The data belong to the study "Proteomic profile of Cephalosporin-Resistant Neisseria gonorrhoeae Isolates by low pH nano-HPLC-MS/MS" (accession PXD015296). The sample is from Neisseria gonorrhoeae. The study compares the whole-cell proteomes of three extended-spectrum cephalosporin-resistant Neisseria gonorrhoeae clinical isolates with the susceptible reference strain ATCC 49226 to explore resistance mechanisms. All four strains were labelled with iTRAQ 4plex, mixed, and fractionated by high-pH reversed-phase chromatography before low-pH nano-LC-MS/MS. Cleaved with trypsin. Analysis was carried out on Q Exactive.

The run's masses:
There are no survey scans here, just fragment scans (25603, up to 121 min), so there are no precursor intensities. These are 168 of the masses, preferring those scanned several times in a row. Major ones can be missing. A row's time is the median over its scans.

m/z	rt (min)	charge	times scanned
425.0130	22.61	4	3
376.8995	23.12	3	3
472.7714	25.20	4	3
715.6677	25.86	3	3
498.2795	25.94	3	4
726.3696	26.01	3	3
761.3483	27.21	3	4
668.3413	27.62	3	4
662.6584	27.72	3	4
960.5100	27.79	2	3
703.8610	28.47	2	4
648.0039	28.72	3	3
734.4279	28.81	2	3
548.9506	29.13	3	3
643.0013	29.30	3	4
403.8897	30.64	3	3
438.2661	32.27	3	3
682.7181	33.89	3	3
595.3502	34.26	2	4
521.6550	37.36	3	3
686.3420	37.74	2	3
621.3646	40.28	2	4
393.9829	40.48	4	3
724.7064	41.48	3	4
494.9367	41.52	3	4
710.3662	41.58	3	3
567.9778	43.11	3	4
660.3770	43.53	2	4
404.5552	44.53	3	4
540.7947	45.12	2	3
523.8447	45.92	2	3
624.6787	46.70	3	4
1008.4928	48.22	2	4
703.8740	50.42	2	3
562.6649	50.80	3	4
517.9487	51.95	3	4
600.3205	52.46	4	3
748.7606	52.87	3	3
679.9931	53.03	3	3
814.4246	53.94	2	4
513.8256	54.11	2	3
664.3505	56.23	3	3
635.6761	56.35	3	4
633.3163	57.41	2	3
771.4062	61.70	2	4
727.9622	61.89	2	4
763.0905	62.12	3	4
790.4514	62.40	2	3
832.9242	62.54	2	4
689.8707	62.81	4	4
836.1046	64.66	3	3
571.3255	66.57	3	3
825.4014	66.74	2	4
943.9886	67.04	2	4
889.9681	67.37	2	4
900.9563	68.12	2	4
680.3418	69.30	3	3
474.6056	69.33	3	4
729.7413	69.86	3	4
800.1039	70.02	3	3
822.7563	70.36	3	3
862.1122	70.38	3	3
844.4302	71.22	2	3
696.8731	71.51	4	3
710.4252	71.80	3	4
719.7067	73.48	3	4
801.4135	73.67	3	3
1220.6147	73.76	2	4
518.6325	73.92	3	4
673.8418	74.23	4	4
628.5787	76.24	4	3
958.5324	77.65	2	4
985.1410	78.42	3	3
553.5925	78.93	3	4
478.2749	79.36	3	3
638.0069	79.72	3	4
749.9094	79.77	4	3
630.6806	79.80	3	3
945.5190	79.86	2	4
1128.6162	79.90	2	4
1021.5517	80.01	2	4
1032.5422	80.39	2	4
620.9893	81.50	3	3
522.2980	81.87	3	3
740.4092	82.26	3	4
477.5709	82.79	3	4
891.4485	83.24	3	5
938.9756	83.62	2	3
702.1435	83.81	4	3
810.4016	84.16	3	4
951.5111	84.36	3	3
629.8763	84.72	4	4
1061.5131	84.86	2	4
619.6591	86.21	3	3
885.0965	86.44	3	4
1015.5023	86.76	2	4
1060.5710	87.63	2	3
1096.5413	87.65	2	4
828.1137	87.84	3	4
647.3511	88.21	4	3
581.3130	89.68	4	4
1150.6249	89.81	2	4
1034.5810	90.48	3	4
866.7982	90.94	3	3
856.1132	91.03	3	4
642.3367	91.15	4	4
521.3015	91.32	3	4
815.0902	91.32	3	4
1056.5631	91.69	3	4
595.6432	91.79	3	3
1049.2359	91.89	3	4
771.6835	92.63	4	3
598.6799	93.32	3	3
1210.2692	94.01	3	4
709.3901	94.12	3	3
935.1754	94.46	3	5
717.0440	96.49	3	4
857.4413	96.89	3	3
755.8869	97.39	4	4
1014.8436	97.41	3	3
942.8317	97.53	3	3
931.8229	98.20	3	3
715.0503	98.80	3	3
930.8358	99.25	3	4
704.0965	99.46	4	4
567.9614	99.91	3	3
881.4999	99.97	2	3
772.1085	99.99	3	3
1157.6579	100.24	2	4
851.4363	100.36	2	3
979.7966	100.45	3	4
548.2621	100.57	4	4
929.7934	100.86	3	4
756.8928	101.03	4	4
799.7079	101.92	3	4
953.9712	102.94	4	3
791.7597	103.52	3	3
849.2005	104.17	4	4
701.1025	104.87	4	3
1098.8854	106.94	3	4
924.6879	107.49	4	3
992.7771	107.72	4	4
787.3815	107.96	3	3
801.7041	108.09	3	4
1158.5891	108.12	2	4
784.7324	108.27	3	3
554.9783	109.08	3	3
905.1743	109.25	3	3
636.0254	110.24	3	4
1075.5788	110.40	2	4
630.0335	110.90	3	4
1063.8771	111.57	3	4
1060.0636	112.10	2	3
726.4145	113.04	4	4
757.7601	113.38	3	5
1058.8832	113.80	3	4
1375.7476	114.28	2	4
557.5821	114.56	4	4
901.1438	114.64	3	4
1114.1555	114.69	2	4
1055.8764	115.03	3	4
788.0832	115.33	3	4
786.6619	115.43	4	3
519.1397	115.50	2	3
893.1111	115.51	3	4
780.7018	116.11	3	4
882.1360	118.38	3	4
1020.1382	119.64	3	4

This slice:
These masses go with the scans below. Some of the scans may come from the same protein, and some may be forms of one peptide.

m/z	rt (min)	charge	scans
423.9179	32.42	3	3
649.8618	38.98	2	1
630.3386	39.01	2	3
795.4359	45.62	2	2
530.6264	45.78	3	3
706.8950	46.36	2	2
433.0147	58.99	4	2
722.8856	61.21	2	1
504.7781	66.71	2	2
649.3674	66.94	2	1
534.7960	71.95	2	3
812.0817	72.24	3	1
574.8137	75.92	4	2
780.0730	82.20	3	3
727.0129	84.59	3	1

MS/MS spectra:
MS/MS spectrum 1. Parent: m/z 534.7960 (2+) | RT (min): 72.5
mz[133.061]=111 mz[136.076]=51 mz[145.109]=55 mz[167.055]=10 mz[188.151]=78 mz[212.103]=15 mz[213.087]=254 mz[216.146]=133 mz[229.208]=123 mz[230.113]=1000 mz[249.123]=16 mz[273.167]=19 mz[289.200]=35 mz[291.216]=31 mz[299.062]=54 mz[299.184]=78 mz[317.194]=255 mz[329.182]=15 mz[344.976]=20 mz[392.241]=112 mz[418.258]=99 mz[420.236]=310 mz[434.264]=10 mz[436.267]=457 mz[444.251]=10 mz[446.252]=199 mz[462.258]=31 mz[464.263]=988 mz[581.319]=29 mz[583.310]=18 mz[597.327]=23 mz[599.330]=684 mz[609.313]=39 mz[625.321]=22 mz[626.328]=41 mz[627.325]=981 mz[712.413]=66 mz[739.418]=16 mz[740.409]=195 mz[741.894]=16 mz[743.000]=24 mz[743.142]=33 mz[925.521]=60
Suggested sequence: [iTRAQ4plex]-ATFYIVPN (99%)
From: Carboxypeptidase (E8M63_04450, A0A1D3J3R5)
Fragment ions:
133.061  y1
230.113  y2
329.182  y3
216.146  b1
317.194  b2
464.263  b3
627.325  b4
740.409  b5
212.103  y2-H2O
213.087  y2-NH3
299.184  b2-H2O
446.252  b3-H2O
609.313  b4-H2O
188.151  a1
289.200  a2
436.267  a3
599.330  a4
712.413  a5
249.123  int TF
136.076  imm(Y)
145.109  intact tag

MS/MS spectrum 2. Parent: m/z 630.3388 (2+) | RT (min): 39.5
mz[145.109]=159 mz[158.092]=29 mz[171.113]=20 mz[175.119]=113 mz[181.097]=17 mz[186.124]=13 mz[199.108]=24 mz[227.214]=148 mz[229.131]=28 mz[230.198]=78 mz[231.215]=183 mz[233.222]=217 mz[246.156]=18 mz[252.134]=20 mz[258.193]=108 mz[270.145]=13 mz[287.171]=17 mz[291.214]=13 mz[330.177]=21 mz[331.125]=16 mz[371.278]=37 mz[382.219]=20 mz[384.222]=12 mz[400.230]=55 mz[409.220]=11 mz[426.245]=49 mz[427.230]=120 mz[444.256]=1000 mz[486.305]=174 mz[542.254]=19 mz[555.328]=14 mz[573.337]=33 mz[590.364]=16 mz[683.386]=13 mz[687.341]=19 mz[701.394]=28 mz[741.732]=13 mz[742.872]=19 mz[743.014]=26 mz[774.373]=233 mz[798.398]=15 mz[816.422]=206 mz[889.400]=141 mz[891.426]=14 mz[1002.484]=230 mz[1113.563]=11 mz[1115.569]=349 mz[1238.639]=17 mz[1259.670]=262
Suggested sequence: [iTRAQ4plex]-LLDSQDPTAR (99%)
From: Carboxypeptidase (E8M63_04450, A0A1D3J3R5)
Fragment ions:
175.119  y1
246.156  y2
444.256  y4
687.341  y6
774.373  y7
889.400  y8
1002.484  y9
258.193  b1
371.278  b2
486.305  b3
573.337  b4
701.394  b5
816.422  b6
158.092  y1-NH3
229.131  y2-NH3
330.177  y3-NH3
426.245  y4-H2O
427.230  y4-NH3
542.254  y5-NH3
555.328  b4-H2O
683.386  b5-H2O
230.198  a1
1259.670  parent
171.113  int PT-CO
181.097  int PT-H2O
199.108  int PT
252.134  int PTA-H2O
270.145  int PTA
331.125  int DSQ
145.109  intact tag

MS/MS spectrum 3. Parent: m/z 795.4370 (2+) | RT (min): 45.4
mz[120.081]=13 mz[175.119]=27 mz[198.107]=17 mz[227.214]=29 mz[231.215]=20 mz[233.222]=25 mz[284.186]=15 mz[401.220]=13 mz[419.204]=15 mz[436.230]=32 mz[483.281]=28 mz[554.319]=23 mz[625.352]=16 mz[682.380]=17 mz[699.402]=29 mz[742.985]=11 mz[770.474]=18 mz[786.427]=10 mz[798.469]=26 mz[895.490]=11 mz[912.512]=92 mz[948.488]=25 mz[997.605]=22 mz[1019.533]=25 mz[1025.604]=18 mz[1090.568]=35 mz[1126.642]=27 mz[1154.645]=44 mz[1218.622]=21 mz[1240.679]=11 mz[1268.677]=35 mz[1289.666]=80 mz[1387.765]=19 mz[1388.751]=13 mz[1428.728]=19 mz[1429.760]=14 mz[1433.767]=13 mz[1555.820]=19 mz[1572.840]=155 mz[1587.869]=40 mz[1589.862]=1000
Suggested sequence: [iTRAQ4plex]-RAQAAGVNLENFR (99%)
From: TIGR01244 family phosphatase (E8M63_06250, A0AAX2TQB8)
Fragment ions:
175.119  y1
436.230  y3
948.488  y8
1019.533  y9
1090.568  y10
1218.622  y11
1289.666  y12
699.402  b6
798.469  b7
912.512  b8
1025.604  b9
1154.645  b10
1268.677  b11
419.204  y3-NH3
483.281  b3-NH3
554.319  b4-NH3
625.352  b5-NH3
682.380  b6-NH3
895.490  b8-NH3
770.474  a7
997.605  a9
1126.642  a10
786.427  parent-H2O^2+
1589.862  parent
120.081  imm(F)

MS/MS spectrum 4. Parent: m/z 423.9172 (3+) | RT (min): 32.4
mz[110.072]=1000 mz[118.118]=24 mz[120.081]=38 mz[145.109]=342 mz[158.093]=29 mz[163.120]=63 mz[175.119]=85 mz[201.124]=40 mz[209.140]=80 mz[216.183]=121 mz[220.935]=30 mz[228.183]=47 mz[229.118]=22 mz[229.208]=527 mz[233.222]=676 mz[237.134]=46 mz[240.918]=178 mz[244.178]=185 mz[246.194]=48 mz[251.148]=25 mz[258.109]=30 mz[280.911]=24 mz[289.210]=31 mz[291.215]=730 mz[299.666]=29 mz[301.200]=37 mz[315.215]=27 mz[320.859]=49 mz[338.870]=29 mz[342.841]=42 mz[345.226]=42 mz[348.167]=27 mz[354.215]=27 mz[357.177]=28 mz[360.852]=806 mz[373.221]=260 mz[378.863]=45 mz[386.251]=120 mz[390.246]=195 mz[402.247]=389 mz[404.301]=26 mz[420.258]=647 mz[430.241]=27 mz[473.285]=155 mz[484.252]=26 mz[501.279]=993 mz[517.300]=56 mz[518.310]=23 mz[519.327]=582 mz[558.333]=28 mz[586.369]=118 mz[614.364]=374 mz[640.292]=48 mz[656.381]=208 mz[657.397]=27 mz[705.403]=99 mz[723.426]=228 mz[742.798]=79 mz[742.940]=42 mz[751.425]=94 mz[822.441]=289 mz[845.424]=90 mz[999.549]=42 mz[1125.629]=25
Suggested sequence: [iTRAQ4plex]-VEQLHVEK[iTRAQ4plex] (99%)
From: RNA helicase (ESCNG_260007, A0AB74EQ17)
Fragment ions:
291.215  y1
420.258  y2
519.327  y3
656.381  y4
244.178  b1
373.221  b2
501.279  b3
614.364  b4
751.425  b5
402.247  y2-H2O
484.252  b3-NH3
216.183  a1
345.226  a2
473.285  a3
586.369  a4
723.426  a5
201.124  int VE-CO
209.140  int HV-CO
229.118  int VE
237.134  int HV
251.148  int LH
258.109  int EQ
110.072  imm(H)
145.109  intact tag

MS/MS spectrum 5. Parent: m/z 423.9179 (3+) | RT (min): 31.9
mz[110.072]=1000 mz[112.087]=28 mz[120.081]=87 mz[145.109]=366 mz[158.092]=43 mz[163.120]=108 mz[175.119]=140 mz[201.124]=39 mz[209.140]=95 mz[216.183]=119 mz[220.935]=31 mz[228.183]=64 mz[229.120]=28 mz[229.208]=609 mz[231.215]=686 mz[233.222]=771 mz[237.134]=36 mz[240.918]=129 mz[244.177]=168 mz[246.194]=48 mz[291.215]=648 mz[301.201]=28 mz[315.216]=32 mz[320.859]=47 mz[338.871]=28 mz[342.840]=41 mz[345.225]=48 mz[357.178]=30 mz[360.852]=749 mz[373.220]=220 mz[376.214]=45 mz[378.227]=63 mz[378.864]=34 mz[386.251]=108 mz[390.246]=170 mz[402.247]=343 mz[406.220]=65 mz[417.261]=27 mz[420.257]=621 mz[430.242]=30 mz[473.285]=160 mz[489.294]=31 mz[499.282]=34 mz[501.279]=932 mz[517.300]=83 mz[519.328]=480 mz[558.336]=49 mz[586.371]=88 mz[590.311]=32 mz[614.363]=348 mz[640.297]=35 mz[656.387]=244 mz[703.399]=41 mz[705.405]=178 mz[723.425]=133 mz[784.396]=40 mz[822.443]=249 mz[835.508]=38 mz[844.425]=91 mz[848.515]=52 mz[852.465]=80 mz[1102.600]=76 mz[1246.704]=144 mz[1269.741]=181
The same precursor as scan 4. Shared peaks include scan 4's b1, b2, b3, b4, y1, y2, y3 and y4.
Suggested sequence: [iTRAQ4plex]-VEQLHVEK[iTRAQ4plex] (99%)
From: RNA helicase (ESCNG_260007, A0AB74EQ17)
Fragment ions:
291.215  y1
420.257  y2
519.328  y3
656.387  y4
244.177  b1
373.220  b2
501.279  b3
614.363  b4
376.214  b5^2+
402.247  y2-H2O
216.183  a1
345.225  a2
473.285  a3
586.371  a4
1269.741  parent
201.124  int VE-CO
209.140  int HV-CO
229.120  int VE
237.134  int HV
110.072  imm(H)
145.109  intact tag

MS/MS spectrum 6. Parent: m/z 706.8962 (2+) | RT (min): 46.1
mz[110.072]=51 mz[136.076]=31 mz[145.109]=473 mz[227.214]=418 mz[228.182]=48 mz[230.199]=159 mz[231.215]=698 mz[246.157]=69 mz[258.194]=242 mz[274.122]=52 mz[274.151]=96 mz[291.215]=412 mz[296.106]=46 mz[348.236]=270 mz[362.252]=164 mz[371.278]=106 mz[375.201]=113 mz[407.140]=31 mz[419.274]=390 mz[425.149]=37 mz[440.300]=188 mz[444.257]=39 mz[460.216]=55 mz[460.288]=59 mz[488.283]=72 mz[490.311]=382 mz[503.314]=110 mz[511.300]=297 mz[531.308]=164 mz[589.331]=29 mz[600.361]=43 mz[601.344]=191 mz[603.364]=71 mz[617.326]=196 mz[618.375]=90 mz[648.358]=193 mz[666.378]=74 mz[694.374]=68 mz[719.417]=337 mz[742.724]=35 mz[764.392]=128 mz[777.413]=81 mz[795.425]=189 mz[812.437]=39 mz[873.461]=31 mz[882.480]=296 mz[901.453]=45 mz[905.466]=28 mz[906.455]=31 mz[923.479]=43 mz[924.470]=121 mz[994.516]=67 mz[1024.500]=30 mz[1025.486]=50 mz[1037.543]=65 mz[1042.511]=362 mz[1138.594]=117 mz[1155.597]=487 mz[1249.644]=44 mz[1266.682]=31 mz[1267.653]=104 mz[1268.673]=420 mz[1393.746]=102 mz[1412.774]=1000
Suggested sequence: [iTRAQ4plex]-ILC[Carbamidomethyl]YTQAGAK[iTRAQ4plex] (99%)
From: Phosphatidylserine decarboxylase proenzyme (psd, Q50967)
Fragment ions:
291.215  y1
362.252  y2
419.274  y3
490.311  y4
618.375  y5
719.417  y6
882.480  y7
1042.511  y8
1155.597  y9
258.194  b1
371.278  b2
531.308  b3
694.374  b4
795.425  b5
923.479  b6
994.516  b7
601.344  y5-NH3
1024.500  y8-H2O
1025.486  y8-NH3
777.413  b5-H2O
905.466  b6-H2O
906.455  b6-NH3
230.199  a1
503.314  a3
666.378  a4
1412.774  parent
274.122  int LC[Carbamidomethyl]
407.140  int C[Carbamidomethyl]YT-H2O
425.149  int C[Carbamidomethyl]YT
136.076  imm(Y)
145.109  intact tag
Probable co-eluting peptide: [iTRAQ4plex]-ETLEFHYGK[iTRAQ4plex], 2+, precursor 706.37. Ions: y2 348.236, b2 375.201, b3 488.283, y3 511.300, b4 617.326, y4 648.358, b5 764.392, b6 901.453, y6 924.470

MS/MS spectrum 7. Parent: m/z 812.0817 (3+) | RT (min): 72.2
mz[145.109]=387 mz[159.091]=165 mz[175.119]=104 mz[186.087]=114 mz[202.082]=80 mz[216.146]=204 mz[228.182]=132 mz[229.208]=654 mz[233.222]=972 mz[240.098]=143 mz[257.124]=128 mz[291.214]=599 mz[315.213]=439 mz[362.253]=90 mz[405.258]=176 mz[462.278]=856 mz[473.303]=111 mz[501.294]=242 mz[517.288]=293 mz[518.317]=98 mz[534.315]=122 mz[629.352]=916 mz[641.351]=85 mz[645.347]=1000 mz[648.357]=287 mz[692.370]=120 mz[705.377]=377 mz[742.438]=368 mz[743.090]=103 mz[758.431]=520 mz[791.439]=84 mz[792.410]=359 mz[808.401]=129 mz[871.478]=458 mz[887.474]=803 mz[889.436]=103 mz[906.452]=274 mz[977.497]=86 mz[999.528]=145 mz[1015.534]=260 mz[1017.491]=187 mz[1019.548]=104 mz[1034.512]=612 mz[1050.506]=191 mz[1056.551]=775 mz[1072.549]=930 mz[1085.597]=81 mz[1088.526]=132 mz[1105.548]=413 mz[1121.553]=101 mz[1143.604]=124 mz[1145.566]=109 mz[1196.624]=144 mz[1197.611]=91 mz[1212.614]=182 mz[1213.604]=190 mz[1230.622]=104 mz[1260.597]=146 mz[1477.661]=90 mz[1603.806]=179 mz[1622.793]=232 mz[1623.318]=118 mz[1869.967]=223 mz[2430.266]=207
Suggested sequence: unassigned

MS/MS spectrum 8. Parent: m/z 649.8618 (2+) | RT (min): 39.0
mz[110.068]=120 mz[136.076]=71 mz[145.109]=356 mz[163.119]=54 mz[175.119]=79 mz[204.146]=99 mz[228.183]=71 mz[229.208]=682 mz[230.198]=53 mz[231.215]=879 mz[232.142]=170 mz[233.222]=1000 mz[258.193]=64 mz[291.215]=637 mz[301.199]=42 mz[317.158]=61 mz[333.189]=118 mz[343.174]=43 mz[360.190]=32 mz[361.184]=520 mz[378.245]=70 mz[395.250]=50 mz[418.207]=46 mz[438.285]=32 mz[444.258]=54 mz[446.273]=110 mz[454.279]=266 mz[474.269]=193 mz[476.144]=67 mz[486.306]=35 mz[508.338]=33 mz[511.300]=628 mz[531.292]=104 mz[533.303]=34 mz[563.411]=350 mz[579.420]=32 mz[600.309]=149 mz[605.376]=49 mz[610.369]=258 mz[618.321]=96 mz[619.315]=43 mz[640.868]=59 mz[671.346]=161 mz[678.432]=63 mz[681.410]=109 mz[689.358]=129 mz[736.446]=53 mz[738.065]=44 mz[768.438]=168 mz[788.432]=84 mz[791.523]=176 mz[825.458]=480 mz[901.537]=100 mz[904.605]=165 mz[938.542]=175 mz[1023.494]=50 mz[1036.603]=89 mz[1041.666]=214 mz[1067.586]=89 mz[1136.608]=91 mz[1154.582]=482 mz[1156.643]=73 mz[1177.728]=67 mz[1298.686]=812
Suggested sequence: [iTRAQ4plex]-SEIGSAVGYK[iTRAQ4plex] (99%)
From: RNA helicase (ESCNG_260007, A0AB74EQ17)
Fragment ions:
291.215  y1
454.279  y2
511.300  y3
610.369  y4
681.410  y5
768.438  y6
825.458  y7
938.542  y8
1067.586  y9
232.142  b1
361.184  b2
474.269  b3
531.292  b4
618.321  b5
689.358  b6
788.432  b7
343.174  b2-H2O
600.309  b5-H2O
671.346  b6-H2O
204.146  a1
333.189  a2
446.273  a3
136.076  imm(Y)
145.109  intact tag
Probable co-eluting peptide: [iTRAQ4plex]-LHLLDK[iTRAQ4plex]K[iTRAQ4plex], 2+, precursor 649.93. Ions: b2 395.250, b3 508.338, y2 563.411, b5 736.446, y4 791.523, y5 904.605, y6 1041.666

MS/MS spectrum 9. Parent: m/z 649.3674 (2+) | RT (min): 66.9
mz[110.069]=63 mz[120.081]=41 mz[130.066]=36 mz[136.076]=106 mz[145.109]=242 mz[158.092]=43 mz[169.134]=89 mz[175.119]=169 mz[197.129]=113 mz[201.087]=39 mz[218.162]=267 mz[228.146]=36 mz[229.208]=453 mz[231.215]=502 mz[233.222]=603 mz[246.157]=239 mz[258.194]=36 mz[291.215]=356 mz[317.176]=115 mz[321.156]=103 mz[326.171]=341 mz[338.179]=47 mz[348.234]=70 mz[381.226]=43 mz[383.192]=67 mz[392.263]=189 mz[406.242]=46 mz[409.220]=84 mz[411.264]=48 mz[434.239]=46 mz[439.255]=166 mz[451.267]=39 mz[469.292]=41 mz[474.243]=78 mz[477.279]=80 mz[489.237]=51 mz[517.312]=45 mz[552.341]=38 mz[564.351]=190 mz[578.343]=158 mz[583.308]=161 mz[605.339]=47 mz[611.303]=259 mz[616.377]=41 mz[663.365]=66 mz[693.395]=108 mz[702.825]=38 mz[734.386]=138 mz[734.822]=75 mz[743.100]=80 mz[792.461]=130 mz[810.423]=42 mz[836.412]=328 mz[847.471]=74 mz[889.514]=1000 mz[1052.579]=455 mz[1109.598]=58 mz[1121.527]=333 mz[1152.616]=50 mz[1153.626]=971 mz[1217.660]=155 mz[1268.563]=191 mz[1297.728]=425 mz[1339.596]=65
Suggested sequence: [iTRAQ4plex]-TYPVEILYR (99%)
From: RNA helicase (ESCNG_260007, A0AB74EQ17)
Fragment ions:
175.119  y1
338.179  y2
451.267  y3
564.351  y4
693.395  y5
792.461  y6
889.514  y7
1052.579  y8
246.157  b1
409.220  b2
605.339  b4
734.386  b5
847.471  b6
158.092  y1-NH3
321.156  y2-NH3
434.239  y3-NH3
218.162  a1
381.226  a2
1297.728  parent
326.171  int PVE
439.255  int PVEI
489.237  int YPVE
552.341  int PVEIL
136.076  imm(Y)
145.109  intact tag

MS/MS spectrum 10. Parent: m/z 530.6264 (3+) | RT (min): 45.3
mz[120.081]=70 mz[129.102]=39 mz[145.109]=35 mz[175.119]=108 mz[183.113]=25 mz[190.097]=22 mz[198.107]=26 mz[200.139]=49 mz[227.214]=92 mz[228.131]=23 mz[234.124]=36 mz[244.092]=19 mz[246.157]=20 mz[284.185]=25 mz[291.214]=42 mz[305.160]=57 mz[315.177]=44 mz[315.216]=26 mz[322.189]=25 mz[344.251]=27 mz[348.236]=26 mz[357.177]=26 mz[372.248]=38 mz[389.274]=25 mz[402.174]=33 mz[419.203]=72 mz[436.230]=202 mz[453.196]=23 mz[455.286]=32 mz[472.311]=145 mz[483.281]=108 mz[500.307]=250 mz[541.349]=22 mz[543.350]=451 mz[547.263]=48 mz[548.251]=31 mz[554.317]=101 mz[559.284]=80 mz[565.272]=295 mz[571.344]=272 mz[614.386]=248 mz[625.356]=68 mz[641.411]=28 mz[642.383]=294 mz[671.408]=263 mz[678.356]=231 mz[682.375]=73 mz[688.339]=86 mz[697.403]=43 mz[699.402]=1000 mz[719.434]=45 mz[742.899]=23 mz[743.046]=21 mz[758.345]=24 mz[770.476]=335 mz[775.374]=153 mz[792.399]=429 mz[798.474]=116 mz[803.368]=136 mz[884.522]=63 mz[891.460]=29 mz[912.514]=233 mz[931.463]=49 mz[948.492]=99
The same neutral mass as scan 3, at another charge and at about the same time. Recurring here: that scan's b6, b7, b8, y1, y3 and y8.
Suggested sequence: [iTRAQ4plex]-RAQAAGVNLENFR (99%)
From: TIGR01244 family phosphatase (E8M63_06250, A0AAX2TQB8)
Fragment ions:
175.119  y1
322.189  y2
436.230  y3
565.272  y4
678.356  y5
792.399  y6
891.460  y7
948.492  y8
372.248  b2
500.307  b3
571.344  b4
642.383  b5
699.402  b6
798.474  b7
912.514  b8
305.160  y2-NH3
419.203  y3-NH3
547.263  y4-H2O
548.251  y4-NH3
775.374  y6-NH3
931.463  y8-NH3
483.281  b3-NH3
554.317  b4-NH3
625.356  b5-NH3
682.375  b6-NH3
344.251  a2
472.311  a3
543.350  a4
614.386  a5
671.408  a6
770.476  a7
884.522  a8
244.092  int EN
357.177  int NLE
120.081  imm(F)
145.109  intact tag

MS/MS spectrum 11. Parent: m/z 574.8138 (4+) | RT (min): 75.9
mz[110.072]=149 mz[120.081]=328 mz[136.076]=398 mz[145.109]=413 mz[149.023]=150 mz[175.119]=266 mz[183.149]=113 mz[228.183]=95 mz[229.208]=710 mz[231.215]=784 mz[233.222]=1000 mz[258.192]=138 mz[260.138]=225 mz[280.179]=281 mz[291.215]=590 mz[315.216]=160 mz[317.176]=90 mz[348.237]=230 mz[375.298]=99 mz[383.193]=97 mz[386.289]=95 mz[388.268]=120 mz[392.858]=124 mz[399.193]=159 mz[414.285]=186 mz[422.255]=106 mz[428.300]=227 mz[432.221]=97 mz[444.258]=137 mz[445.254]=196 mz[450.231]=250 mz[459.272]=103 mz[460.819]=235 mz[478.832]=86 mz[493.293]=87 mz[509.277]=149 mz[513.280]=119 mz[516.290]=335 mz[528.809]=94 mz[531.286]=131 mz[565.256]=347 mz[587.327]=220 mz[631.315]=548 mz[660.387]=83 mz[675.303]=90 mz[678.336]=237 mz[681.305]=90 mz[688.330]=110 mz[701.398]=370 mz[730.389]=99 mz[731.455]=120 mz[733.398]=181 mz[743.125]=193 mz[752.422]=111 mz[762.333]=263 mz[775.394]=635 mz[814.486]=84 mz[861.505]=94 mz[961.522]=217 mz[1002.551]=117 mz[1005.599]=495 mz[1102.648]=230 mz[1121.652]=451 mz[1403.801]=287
Suggested sequence: no confident match

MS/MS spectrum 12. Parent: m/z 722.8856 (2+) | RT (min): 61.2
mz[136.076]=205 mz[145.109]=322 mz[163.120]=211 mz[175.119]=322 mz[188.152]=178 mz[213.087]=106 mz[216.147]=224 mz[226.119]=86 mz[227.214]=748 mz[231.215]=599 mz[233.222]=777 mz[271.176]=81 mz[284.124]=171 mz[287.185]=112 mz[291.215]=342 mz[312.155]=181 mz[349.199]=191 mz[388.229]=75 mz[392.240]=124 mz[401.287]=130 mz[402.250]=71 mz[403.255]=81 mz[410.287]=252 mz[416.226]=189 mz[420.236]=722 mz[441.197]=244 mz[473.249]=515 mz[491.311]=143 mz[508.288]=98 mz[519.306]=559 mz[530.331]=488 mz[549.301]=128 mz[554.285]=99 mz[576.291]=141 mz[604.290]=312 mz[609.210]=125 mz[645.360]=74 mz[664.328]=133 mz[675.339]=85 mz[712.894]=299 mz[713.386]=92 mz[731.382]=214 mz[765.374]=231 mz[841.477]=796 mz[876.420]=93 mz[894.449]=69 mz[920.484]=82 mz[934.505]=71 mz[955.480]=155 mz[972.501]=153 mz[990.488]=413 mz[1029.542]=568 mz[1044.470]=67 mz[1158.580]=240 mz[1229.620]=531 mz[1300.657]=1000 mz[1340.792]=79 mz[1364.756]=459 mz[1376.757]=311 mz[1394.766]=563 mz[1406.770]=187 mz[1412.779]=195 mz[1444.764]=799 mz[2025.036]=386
Suggested sequence: [iTRAQ4plex]-AAEGMPVDEIIR (99%)
From: TIGR01244 family phosphatase (E8M63_06250, A0AAX2TQB8)
Fragment ions:
175.119  y1
401.287  y3
530.331  y4
645.360  y5
841.477  y7
1029.542  y9
1158.580  y10
1229.620  y11
216.147  b1
287.185  b2
416.226  b3
473.249  b4
604.290  b5
1044.470  b9
271.176  y2-NH3
955.480  y8-NH3
188.152  a1
388.229  a3
576.291  a5
1444.764  parent
312.155  int PVD
441.197  int PVDE
554.285  int PVDEI
145.109  intact tag

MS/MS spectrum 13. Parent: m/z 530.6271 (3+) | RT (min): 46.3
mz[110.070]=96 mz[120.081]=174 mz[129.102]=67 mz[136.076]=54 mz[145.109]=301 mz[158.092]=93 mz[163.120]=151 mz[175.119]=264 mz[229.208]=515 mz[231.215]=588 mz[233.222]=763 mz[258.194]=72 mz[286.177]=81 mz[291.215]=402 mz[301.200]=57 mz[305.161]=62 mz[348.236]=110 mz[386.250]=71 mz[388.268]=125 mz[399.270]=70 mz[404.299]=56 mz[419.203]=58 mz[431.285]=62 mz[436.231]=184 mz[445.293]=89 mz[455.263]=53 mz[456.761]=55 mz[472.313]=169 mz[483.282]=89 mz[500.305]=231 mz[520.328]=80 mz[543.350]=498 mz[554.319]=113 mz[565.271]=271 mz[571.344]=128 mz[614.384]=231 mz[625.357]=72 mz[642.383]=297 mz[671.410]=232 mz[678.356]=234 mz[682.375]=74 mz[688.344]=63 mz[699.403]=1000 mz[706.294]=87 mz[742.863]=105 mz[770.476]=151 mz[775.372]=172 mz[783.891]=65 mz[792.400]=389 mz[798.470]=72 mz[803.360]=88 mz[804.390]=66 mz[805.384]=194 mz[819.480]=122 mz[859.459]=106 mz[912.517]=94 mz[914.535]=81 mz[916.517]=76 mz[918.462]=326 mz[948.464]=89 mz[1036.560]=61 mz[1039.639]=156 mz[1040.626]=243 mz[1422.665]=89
Same neutral mass as scan 3, in a different charge state. Recurring here: scan 3's b6, b7, b8, y1 and y3.
Suggested sequence: [iTRAQ4plex]-RAQAAGVNLENFR (99%)
From: TIGR01244 family phosphatase (E8M63_06250, A0AAX2TQB8)
Fragment ions:
175.119  y1
436.231  y3
565.271  y4
678.356  y5
792.400  y6
500.305  b3
571.344  b4
286.177  b4^2+
642.383  b5
699.403  b6
798.470  b7
912.517  b8
456.761  b8^2+
158.092  y1-NH3
305.161  y2-NH3
419.203  y3-NH3
775.372  y6-NH3
483.282  b3-NH3
554.319  b4-NH3
625.357  b5-NH3
682.375  b6-NH3
472.313  a3
543.350  a4
614.384  a5
671.410  a6
770.476  a7
120.081  imm(F)
145.109  intact tag

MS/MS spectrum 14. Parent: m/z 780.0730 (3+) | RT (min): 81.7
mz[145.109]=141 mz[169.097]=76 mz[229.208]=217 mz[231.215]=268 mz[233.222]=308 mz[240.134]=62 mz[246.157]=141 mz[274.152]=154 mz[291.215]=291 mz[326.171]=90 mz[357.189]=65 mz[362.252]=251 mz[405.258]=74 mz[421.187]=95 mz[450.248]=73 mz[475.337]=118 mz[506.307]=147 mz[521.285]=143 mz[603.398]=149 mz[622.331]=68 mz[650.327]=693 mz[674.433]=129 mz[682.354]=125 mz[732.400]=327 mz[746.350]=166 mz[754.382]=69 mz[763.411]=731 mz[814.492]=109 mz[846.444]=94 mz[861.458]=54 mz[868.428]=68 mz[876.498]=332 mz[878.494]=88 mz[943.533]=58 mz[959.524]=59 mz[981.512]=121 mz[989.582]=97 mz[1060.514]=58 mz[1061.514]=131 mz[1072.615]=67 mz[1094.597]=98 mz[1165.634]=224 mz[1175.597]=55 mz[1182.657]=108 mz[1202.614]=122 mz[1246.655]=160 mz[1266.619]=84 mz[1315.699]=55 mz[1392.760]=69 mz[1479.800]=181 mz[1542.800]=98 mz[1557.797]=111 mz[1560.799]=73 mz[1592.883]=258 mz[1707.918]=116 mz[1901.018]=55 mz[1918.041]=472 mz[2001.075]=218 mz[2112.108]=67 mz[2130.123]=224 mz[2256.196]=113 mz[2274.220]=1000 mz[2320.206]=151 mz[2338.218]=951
Suggested sequence: unassigned
A peptide near this m/z would explain some peaks: [iTRAQ4plex]-TFGAELILTPAAEGM[Oxidation]AGAIAK[iTRAQ4plex], 3+, precursor 779.43. Ions: y1 291.215, y2 362.252, b3 450.248, y3 475.337, b4 521.285, y5 603.398, b5 650.327, y6 674.433, b6 763.411, b7 876.498, y8 878.494, b8 989.582, y12 1246.655

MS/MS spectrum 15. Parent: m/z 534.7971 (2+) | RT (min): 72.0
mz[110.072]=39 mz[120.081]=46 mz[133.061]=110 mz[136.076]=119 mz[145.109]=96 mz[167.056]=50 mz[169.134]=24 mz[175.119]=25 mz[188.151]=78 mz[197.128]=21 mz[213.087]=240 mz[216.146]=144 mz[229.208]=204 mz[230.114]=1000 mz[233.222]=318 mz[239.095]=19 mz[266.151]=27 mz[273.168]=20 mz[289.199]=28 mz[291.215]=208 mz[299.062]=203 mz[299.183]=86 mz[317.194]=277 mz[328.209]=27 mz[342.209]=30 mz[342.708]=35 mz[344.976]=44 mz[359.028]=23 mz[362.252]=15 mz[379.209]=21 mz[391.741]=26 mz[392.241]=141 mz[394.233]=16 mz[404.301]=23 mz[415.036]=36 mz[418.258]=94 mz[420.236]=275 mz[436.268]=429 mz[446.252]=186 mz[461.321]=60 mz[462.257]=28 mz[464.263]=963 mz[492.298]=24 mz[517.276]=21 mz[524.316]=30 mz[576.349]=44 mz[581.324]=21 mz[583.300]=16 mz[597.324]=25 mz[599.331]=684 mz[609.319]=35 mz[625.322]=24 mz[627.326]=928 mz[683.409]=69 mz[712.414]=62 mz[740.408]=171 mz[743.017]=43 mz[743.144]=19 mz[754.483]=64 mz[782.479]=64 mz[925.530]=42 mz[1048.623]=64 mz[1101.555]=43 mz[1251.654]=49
The same precursor as scan 1. Recurring here: scan 1's b1, b2, b3, b4, b5, y1 and y2.
Suggested sequence: [iTRAQ4plex]-ATFYIVPN (99%)
From: Carboxypeptidase (E8M63_04450, A0A1D3J3R5)
Fragment ions:
133.061  y1
230.114  y2
216.146  b1
317.194  b2
464.263  b3
627.326  b4
740.408  b5
213.087  y2-NH3
299.183  b2-H2O
446.252  b3-H2O
609.319  b4-H2O
188.151  a1
289.199  a2
436.268  a3
599.331  a4
712.414  a5
169.134  int VP-CO
197.128  int VP
120.081  imm(F)
136.076  imm(Y)
145.109  intact tag

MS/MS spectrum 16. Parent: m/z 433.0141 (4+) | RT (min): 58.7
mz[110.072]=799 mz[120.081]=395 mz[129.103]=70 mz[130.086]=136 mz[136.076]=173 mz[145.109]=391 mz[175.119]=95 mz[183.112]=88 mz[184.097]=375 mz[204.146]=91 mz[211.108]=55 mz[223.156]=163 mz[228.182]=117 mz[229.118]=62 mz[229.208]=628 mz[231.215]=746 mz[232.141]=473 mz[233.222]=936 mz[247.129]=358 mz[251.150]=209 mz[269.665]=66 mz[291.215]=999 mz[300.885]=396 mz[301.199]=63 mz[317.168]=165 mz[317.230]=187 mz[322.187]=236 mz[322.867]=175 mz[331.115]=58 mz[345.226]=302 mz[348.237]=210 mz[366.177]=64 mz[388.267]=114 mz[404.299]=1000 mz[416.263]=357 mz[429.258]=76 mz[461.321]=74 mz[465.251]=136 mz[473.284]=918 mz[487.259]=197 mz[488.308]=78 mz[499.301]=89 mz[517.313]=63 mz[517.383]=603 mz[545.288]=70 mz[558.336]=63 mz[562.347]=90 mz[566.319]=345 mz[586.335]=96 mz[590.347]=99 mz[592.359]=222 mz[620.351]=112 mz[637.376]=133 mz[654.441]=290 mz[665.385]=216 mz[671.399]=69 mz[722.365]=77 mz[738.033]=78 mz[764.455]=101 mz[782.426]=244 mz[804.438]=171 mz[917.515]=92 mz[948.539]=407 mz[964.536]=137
Suggested sequence: no confident match

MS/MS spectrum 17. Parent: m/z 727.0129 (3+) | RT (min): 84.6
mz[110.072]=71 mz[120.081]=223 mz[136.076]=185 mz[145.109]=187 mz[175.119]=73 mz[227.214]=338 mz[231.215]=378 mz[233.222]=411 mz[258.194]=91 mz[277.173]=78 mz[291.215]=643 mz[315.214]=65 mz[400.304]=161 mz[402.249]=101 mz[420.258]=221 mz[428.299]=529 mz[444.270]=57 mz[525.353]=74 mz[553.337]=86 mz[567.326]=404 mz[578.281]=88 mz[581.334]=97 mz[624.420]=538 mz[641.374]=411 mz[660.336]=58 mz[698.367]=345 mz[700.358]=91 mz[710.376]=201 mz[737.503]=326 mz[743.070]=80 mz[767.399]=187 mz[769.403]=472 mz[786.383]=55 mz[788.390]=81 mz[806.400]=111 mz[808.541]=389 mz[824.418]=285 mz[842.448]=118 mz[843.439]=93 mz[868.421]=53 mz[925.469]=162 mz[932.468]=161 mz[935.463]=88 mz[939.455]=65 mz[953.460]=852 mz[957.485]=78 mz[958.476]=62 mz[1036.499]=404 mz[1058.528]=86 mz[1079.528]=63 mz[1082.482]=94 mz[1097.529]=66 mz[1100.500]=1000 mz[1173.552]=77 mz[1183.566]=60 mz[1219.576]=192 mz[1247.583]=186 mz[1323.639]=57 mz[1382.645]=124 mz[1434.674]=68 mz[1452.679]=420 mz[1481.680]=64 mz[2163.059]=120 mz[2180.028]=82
Suggested sequence: [iTRAQ4plex]-IWHEGGEM[Oxidation]FYAMFEK[iTRAQ4plex] (99%)
From: tRNA/tmRNA (uracil-C(5))-methyltransferase (trmA, Q5F757)
Fragment ions:
291.215  y1
420.258  y2
567.326  y3
698.367  y4
769.403  y5
932.468  y6
1079.528  y7
258.194  b1
444.270  b2
581.334  b3
710.376  b4
767.399  b5
824.418  b6
953.460  b7
1100.500  b8
1481.680  b11
402.249  y2-H2O
806.400  b6-H2O
1036.499  b8-CH4SO
1082.482  b8-H2O
1183.566  b9-CH4SO
553.337  a3
925.469  a7
110.072  imm(H)
120.081  imm(F)
136.076  imm(Y)
145.109  intact tag

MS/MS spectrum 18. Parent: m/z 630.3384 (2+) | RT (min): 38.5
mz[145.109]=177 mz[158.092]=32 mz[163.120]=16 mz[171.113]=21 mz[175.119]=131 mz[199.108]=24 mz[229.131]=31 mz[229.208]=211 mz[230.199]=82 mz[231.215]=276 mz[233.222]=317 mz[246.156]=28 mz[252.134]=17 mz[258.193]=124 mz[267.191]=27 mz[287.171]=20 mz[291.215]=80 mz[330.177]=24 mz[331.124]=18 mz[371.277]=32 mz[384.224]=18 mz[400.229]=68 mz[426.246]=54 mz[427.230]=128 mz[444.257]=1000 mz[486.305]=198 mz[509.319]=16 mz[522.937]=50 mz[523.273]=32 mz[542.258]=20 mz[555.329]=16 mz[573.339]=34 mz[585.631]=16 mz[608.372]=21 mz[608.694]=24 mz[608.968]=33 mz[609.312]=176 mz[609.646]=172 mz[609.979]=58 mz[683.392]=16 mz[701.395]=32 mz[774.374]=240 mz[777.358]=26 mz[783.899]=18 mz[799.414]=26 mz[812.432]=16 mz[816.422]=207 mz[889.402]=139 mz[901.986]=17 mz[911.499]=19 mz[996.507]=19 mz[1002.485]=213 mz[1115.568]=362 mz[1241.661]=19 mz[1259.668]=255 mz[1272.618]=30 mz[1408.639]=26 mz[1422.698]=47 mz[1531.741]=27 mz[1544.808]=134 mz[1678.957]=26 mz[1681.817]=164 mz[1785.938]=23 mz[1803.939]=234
The same precursor as scan 2. Recurring here: scan 2's b5, b6, y1, y2, y4, y7, y8 and y9.
Suggested sequence: [iTRAQ4plex]-LLDSQDPTAR (99%)
From: Carboxypeptidase (E8M63_04450, A0A1D3J3R5)
Fragment ions:
175.119  y1
246.156  y2
444.257  y4
774.374  y7
889.402  y8
1002.485  y9
258.193  b1
371.277  b2
486.305  b3
573.339  b4
701.395  b5
816.422  b6
158.092  y1-NH3
229.131  y2-NH3
330.177  y3-NH3
426.246  y4-H2O
427.230  y4-NH3
542.258  y5-NH3
555.329  b4-H2O
996.507  b8-H2O
230.199  a1
1259.668  parent
171.113  int PT-CO
199.108  int PT
331.124  int DSQ
145.109  intact tag

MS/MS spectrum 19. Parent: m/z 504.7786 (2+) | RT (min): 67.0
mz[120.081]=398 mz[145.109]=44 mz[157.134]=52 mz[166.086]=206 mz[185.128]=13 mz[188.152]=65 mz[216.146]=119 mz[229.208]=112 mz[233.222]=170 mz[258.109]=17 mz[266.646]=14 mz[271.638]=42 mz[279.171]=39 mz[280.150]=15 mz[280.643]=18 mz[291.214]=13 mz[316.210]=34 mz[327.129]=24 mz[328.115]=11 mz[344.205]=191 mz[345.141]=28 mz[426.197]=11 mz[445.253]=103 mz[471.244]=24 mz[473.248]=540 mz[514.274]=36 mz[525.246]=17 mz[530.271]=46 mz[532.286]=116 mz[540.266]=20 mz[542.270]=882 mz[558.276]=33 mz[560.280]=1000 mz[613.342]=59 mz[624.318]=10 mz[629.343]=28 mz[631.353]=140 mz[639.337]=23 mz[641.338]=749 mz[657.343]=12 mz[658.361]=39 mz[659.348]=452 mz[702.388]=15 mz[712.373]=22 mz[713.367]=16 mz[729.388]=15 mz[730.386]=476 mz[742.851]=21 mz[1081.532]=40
Suggested sequence: [iTRAQ4plex]-GEVQTALF (30%)
From: Methylated-DNA--protein-cysteine methyltransferase (ESCNG_40051, A0AB74ER54), if the peptide is right
Fragment ions:
166.086  y1
279.171  y2
659.348  b5
730.386  b6
641.338  b5-H2O
712.373  b6-H2O
713.367  b6-NH3
631.353  a5
702.388  a6
120.081  imm(F)
145.109  intact tag

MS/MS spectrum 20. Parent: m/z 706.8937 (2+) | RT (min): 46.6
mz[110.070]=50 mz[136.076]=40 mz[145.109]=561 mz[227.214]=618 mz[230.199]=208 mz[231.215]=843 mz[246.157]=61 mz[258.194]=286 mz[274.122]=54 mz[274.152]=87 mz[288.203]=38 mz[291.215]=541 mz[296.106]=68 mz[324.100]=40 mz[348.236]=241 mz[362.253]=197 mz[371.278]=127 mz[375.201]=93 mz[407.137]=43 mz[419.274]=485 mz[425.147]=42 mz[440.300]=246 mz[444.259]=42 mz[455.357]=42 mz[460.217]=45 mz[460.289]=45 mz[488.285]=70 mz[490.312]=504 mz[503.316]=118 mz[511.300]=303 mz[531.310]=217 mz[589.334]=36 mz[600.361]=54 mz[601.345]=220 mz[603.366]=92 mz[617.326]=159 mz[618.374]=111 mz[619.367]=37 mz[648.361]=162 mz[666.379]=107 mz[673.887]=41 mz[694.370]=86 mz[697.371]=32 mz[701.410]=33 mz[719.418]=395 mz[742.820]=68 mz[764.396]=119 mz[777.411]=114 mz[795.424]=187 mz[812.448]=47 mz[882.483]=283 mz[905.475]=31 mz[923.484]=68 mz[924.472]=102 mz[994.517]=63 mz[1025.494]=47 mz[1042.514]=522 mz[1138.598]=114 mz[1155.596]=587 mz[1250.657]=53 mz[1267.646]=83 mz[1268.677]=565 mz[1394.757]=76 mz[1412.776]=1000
The same precursor as scan 6. Shared peaks include scan 6's y2, y3, y4, y5, y6, y7, y8 and y9.
Suggested sequence: [iTRAQ4plex]-ILC[Carbamidomethyl]YTQAGAK[iTRAQ4plex] (99%)
From: Phosphatidylserine decarboxylase proenzyme (psd, Q50967)
Fragment ions:
291.215  y1
362.253  y2
419.274  y3
490.312  y4
618.374  y5
719.418  y6
882.483  y7
1042.514  y8
1155.596  y9
258.194  b1
371.278  b2
531.310  b3
694.370  b4
795.424  b5
923.484  b6
994.517  b7
601.345  y5-NH3
701.410  y6-H2O
1025.494  y8-NH3
777.411  b5-H2O
905.475  b6-H2O
230.199  a1
503.316  a3
666.379  a4
1412.776  parent
274.122  int LC[Carbamidomethyl]
296.106  int C[Carbamidomethyl]Y-CO
324.100  int C[Carbamidomethyl]Y
407.137  int C[Carbamidomethyl]YT-H2O
425.147  int C[Carbamidomethyl]YT
136.076  imm(Y)
145.109  intact tag
Probable co-eluting peptide: [iTRAQ4plex]-ETLEFHYGK[iTRAQ4plex], 2+, precursor 706.37. Ions: y2 348.236, b2 375.201, b3 488.285, y3 511.300, b4 617.326, y4 648.361, b5 764.396, y6 924.472, y8 1138.598

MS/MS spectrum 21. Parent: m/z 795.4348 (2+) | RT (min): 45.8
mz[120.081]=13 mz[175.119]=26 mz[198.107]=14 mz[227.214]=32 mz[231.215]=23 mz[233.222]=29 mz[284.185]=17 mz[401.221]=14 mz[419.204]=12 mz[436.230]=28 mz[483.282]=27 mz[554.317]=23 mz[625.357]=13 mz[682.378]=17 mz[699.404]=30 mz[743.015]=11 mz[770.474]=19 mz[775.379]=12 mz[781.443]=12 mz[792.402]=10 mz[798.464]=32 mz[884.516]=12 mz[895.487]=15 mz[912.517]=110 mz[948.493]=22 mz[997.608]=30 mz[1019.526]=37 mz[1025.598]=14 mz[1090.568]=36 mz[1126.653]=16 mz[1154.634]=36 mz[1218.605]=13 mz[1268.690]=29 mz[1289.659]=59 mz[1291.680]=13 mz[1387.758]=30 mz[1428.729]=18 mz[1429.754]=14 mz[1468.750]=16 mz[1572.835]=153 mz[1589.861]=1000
Same neutral mass as scan 10, at another charge. The peaks in common include scan 10's b6, b7, b8, y1, y3, y6 and y8.
Suggested sequence: [iTRAQ4plex]-RAQAAGVNLENFR (99%)
From: TIGR01244 family phosphatase (E8M63_06250, A0AAX2TQB8)
Fragment ions:
175.119  y1
436.230  y3
792.402  y6
948.493  y8
1019.526  y9
1090.568  y10
1218.605  y11
1289.659  y12
699.404  b6
798.464  b7
912.517  b8
1025.598  b9
1154.634  b10
1268.690  b11
419.204  y3-NH3
775.379  y6-NH3
483.282  b3-NH3
554.317  b4-NH3
625.357  b5-NH3
682.378  b6-NH3
781.443  b7-NH3
895.487  b8-NH3
770.474  a7
884.516  a8
997.608  a9
1589.861  parent
120.081  imm(F)

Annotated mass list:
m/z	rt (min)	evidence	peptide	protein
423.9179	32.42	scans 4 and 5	[iTRAQ4plex]-VEQLHVEK[iTRAQ4plex]	RNA helicase (A0AB74EQ17)
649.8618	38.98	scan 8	[iTRAQ4plex]-SEIGSAVGYK[iTRAQ4plex]	RNA helicase (A0AB74EQ17)
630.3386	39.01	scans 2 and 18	[iTRAQ4plex]-LLDSQDPTAR	Carboxypeptidase (A0A1D3J3R5)
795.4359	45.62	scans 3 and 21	[iTRAQ4plex]-RAQAAGVNLENFR	TIGR01244 family phosphatase (A0AAX2TQB8)
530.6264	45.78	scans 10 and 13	[iTRAQ4plex]-RAQAAGVNLENFR	TIGR01244 family phosphatase (A0AAX2TQB8)
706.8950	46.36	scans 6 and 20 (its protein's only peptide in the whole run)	[iTRAQ4plex]-ILC[Carbamidomethyl]YTQAGAK[iTRAQ4plex]	psd (rests on one peptide)
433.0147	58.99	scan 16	unknown	-
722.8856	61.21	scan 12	[iTRAQ4plex]-AAEGMPVDEIIR	TIGR01244 family phosphatase (A0AAX2TQB8)
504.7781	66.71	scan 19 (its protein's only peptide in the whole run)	[iTRAQ4plex]-GEVQTALF (only a guess)	Methylated-DNA--protein-cysteine methyltransferase (A0AB74ER54), if the peptide is right (rests on one peptide)
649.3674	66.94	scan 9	[iTRAQ4plex]-TYPVEILYR	RNA helicase (A0AB74EQ17)
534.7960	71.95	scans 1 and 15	[iTRAQ4plex]-ATFYIVPN	Carboxypeptidase (A0A1D3J3R5)
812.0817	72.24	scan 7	unknown	-
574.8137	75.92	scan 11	unknown	-
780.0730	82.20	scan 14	unknown	-
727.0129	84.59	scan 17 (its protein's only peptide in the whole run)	[iTRAQ4plex]-IWHEGGEM[Oxidation]FYAMFEK[iTRAQ4plex]	trmA (rests on one peptide)

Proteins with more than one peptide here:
- Scans 1, 2, 15 and 18: 2 peptides of Carboxypeptidase (E8M63_04450, A0A1D3J3R5). These scans cover residues 184-193 and 199-206 of its 376 residues.
- Scans 3, 10, 12, 13 and 21: 2 peptides of TIGR01244 family phosphatase (E8M63_06250, A0AAX2TQB8). These scans cover residues 123-147 of its 155 residues.
- Scans 4, 5, 8 and 9: 3 peptides of RNA helicase (ESCNG_260007, A0AB74EQ17). These scans cover residues 168-177, 273-281 and 403-410 of its 499 residues.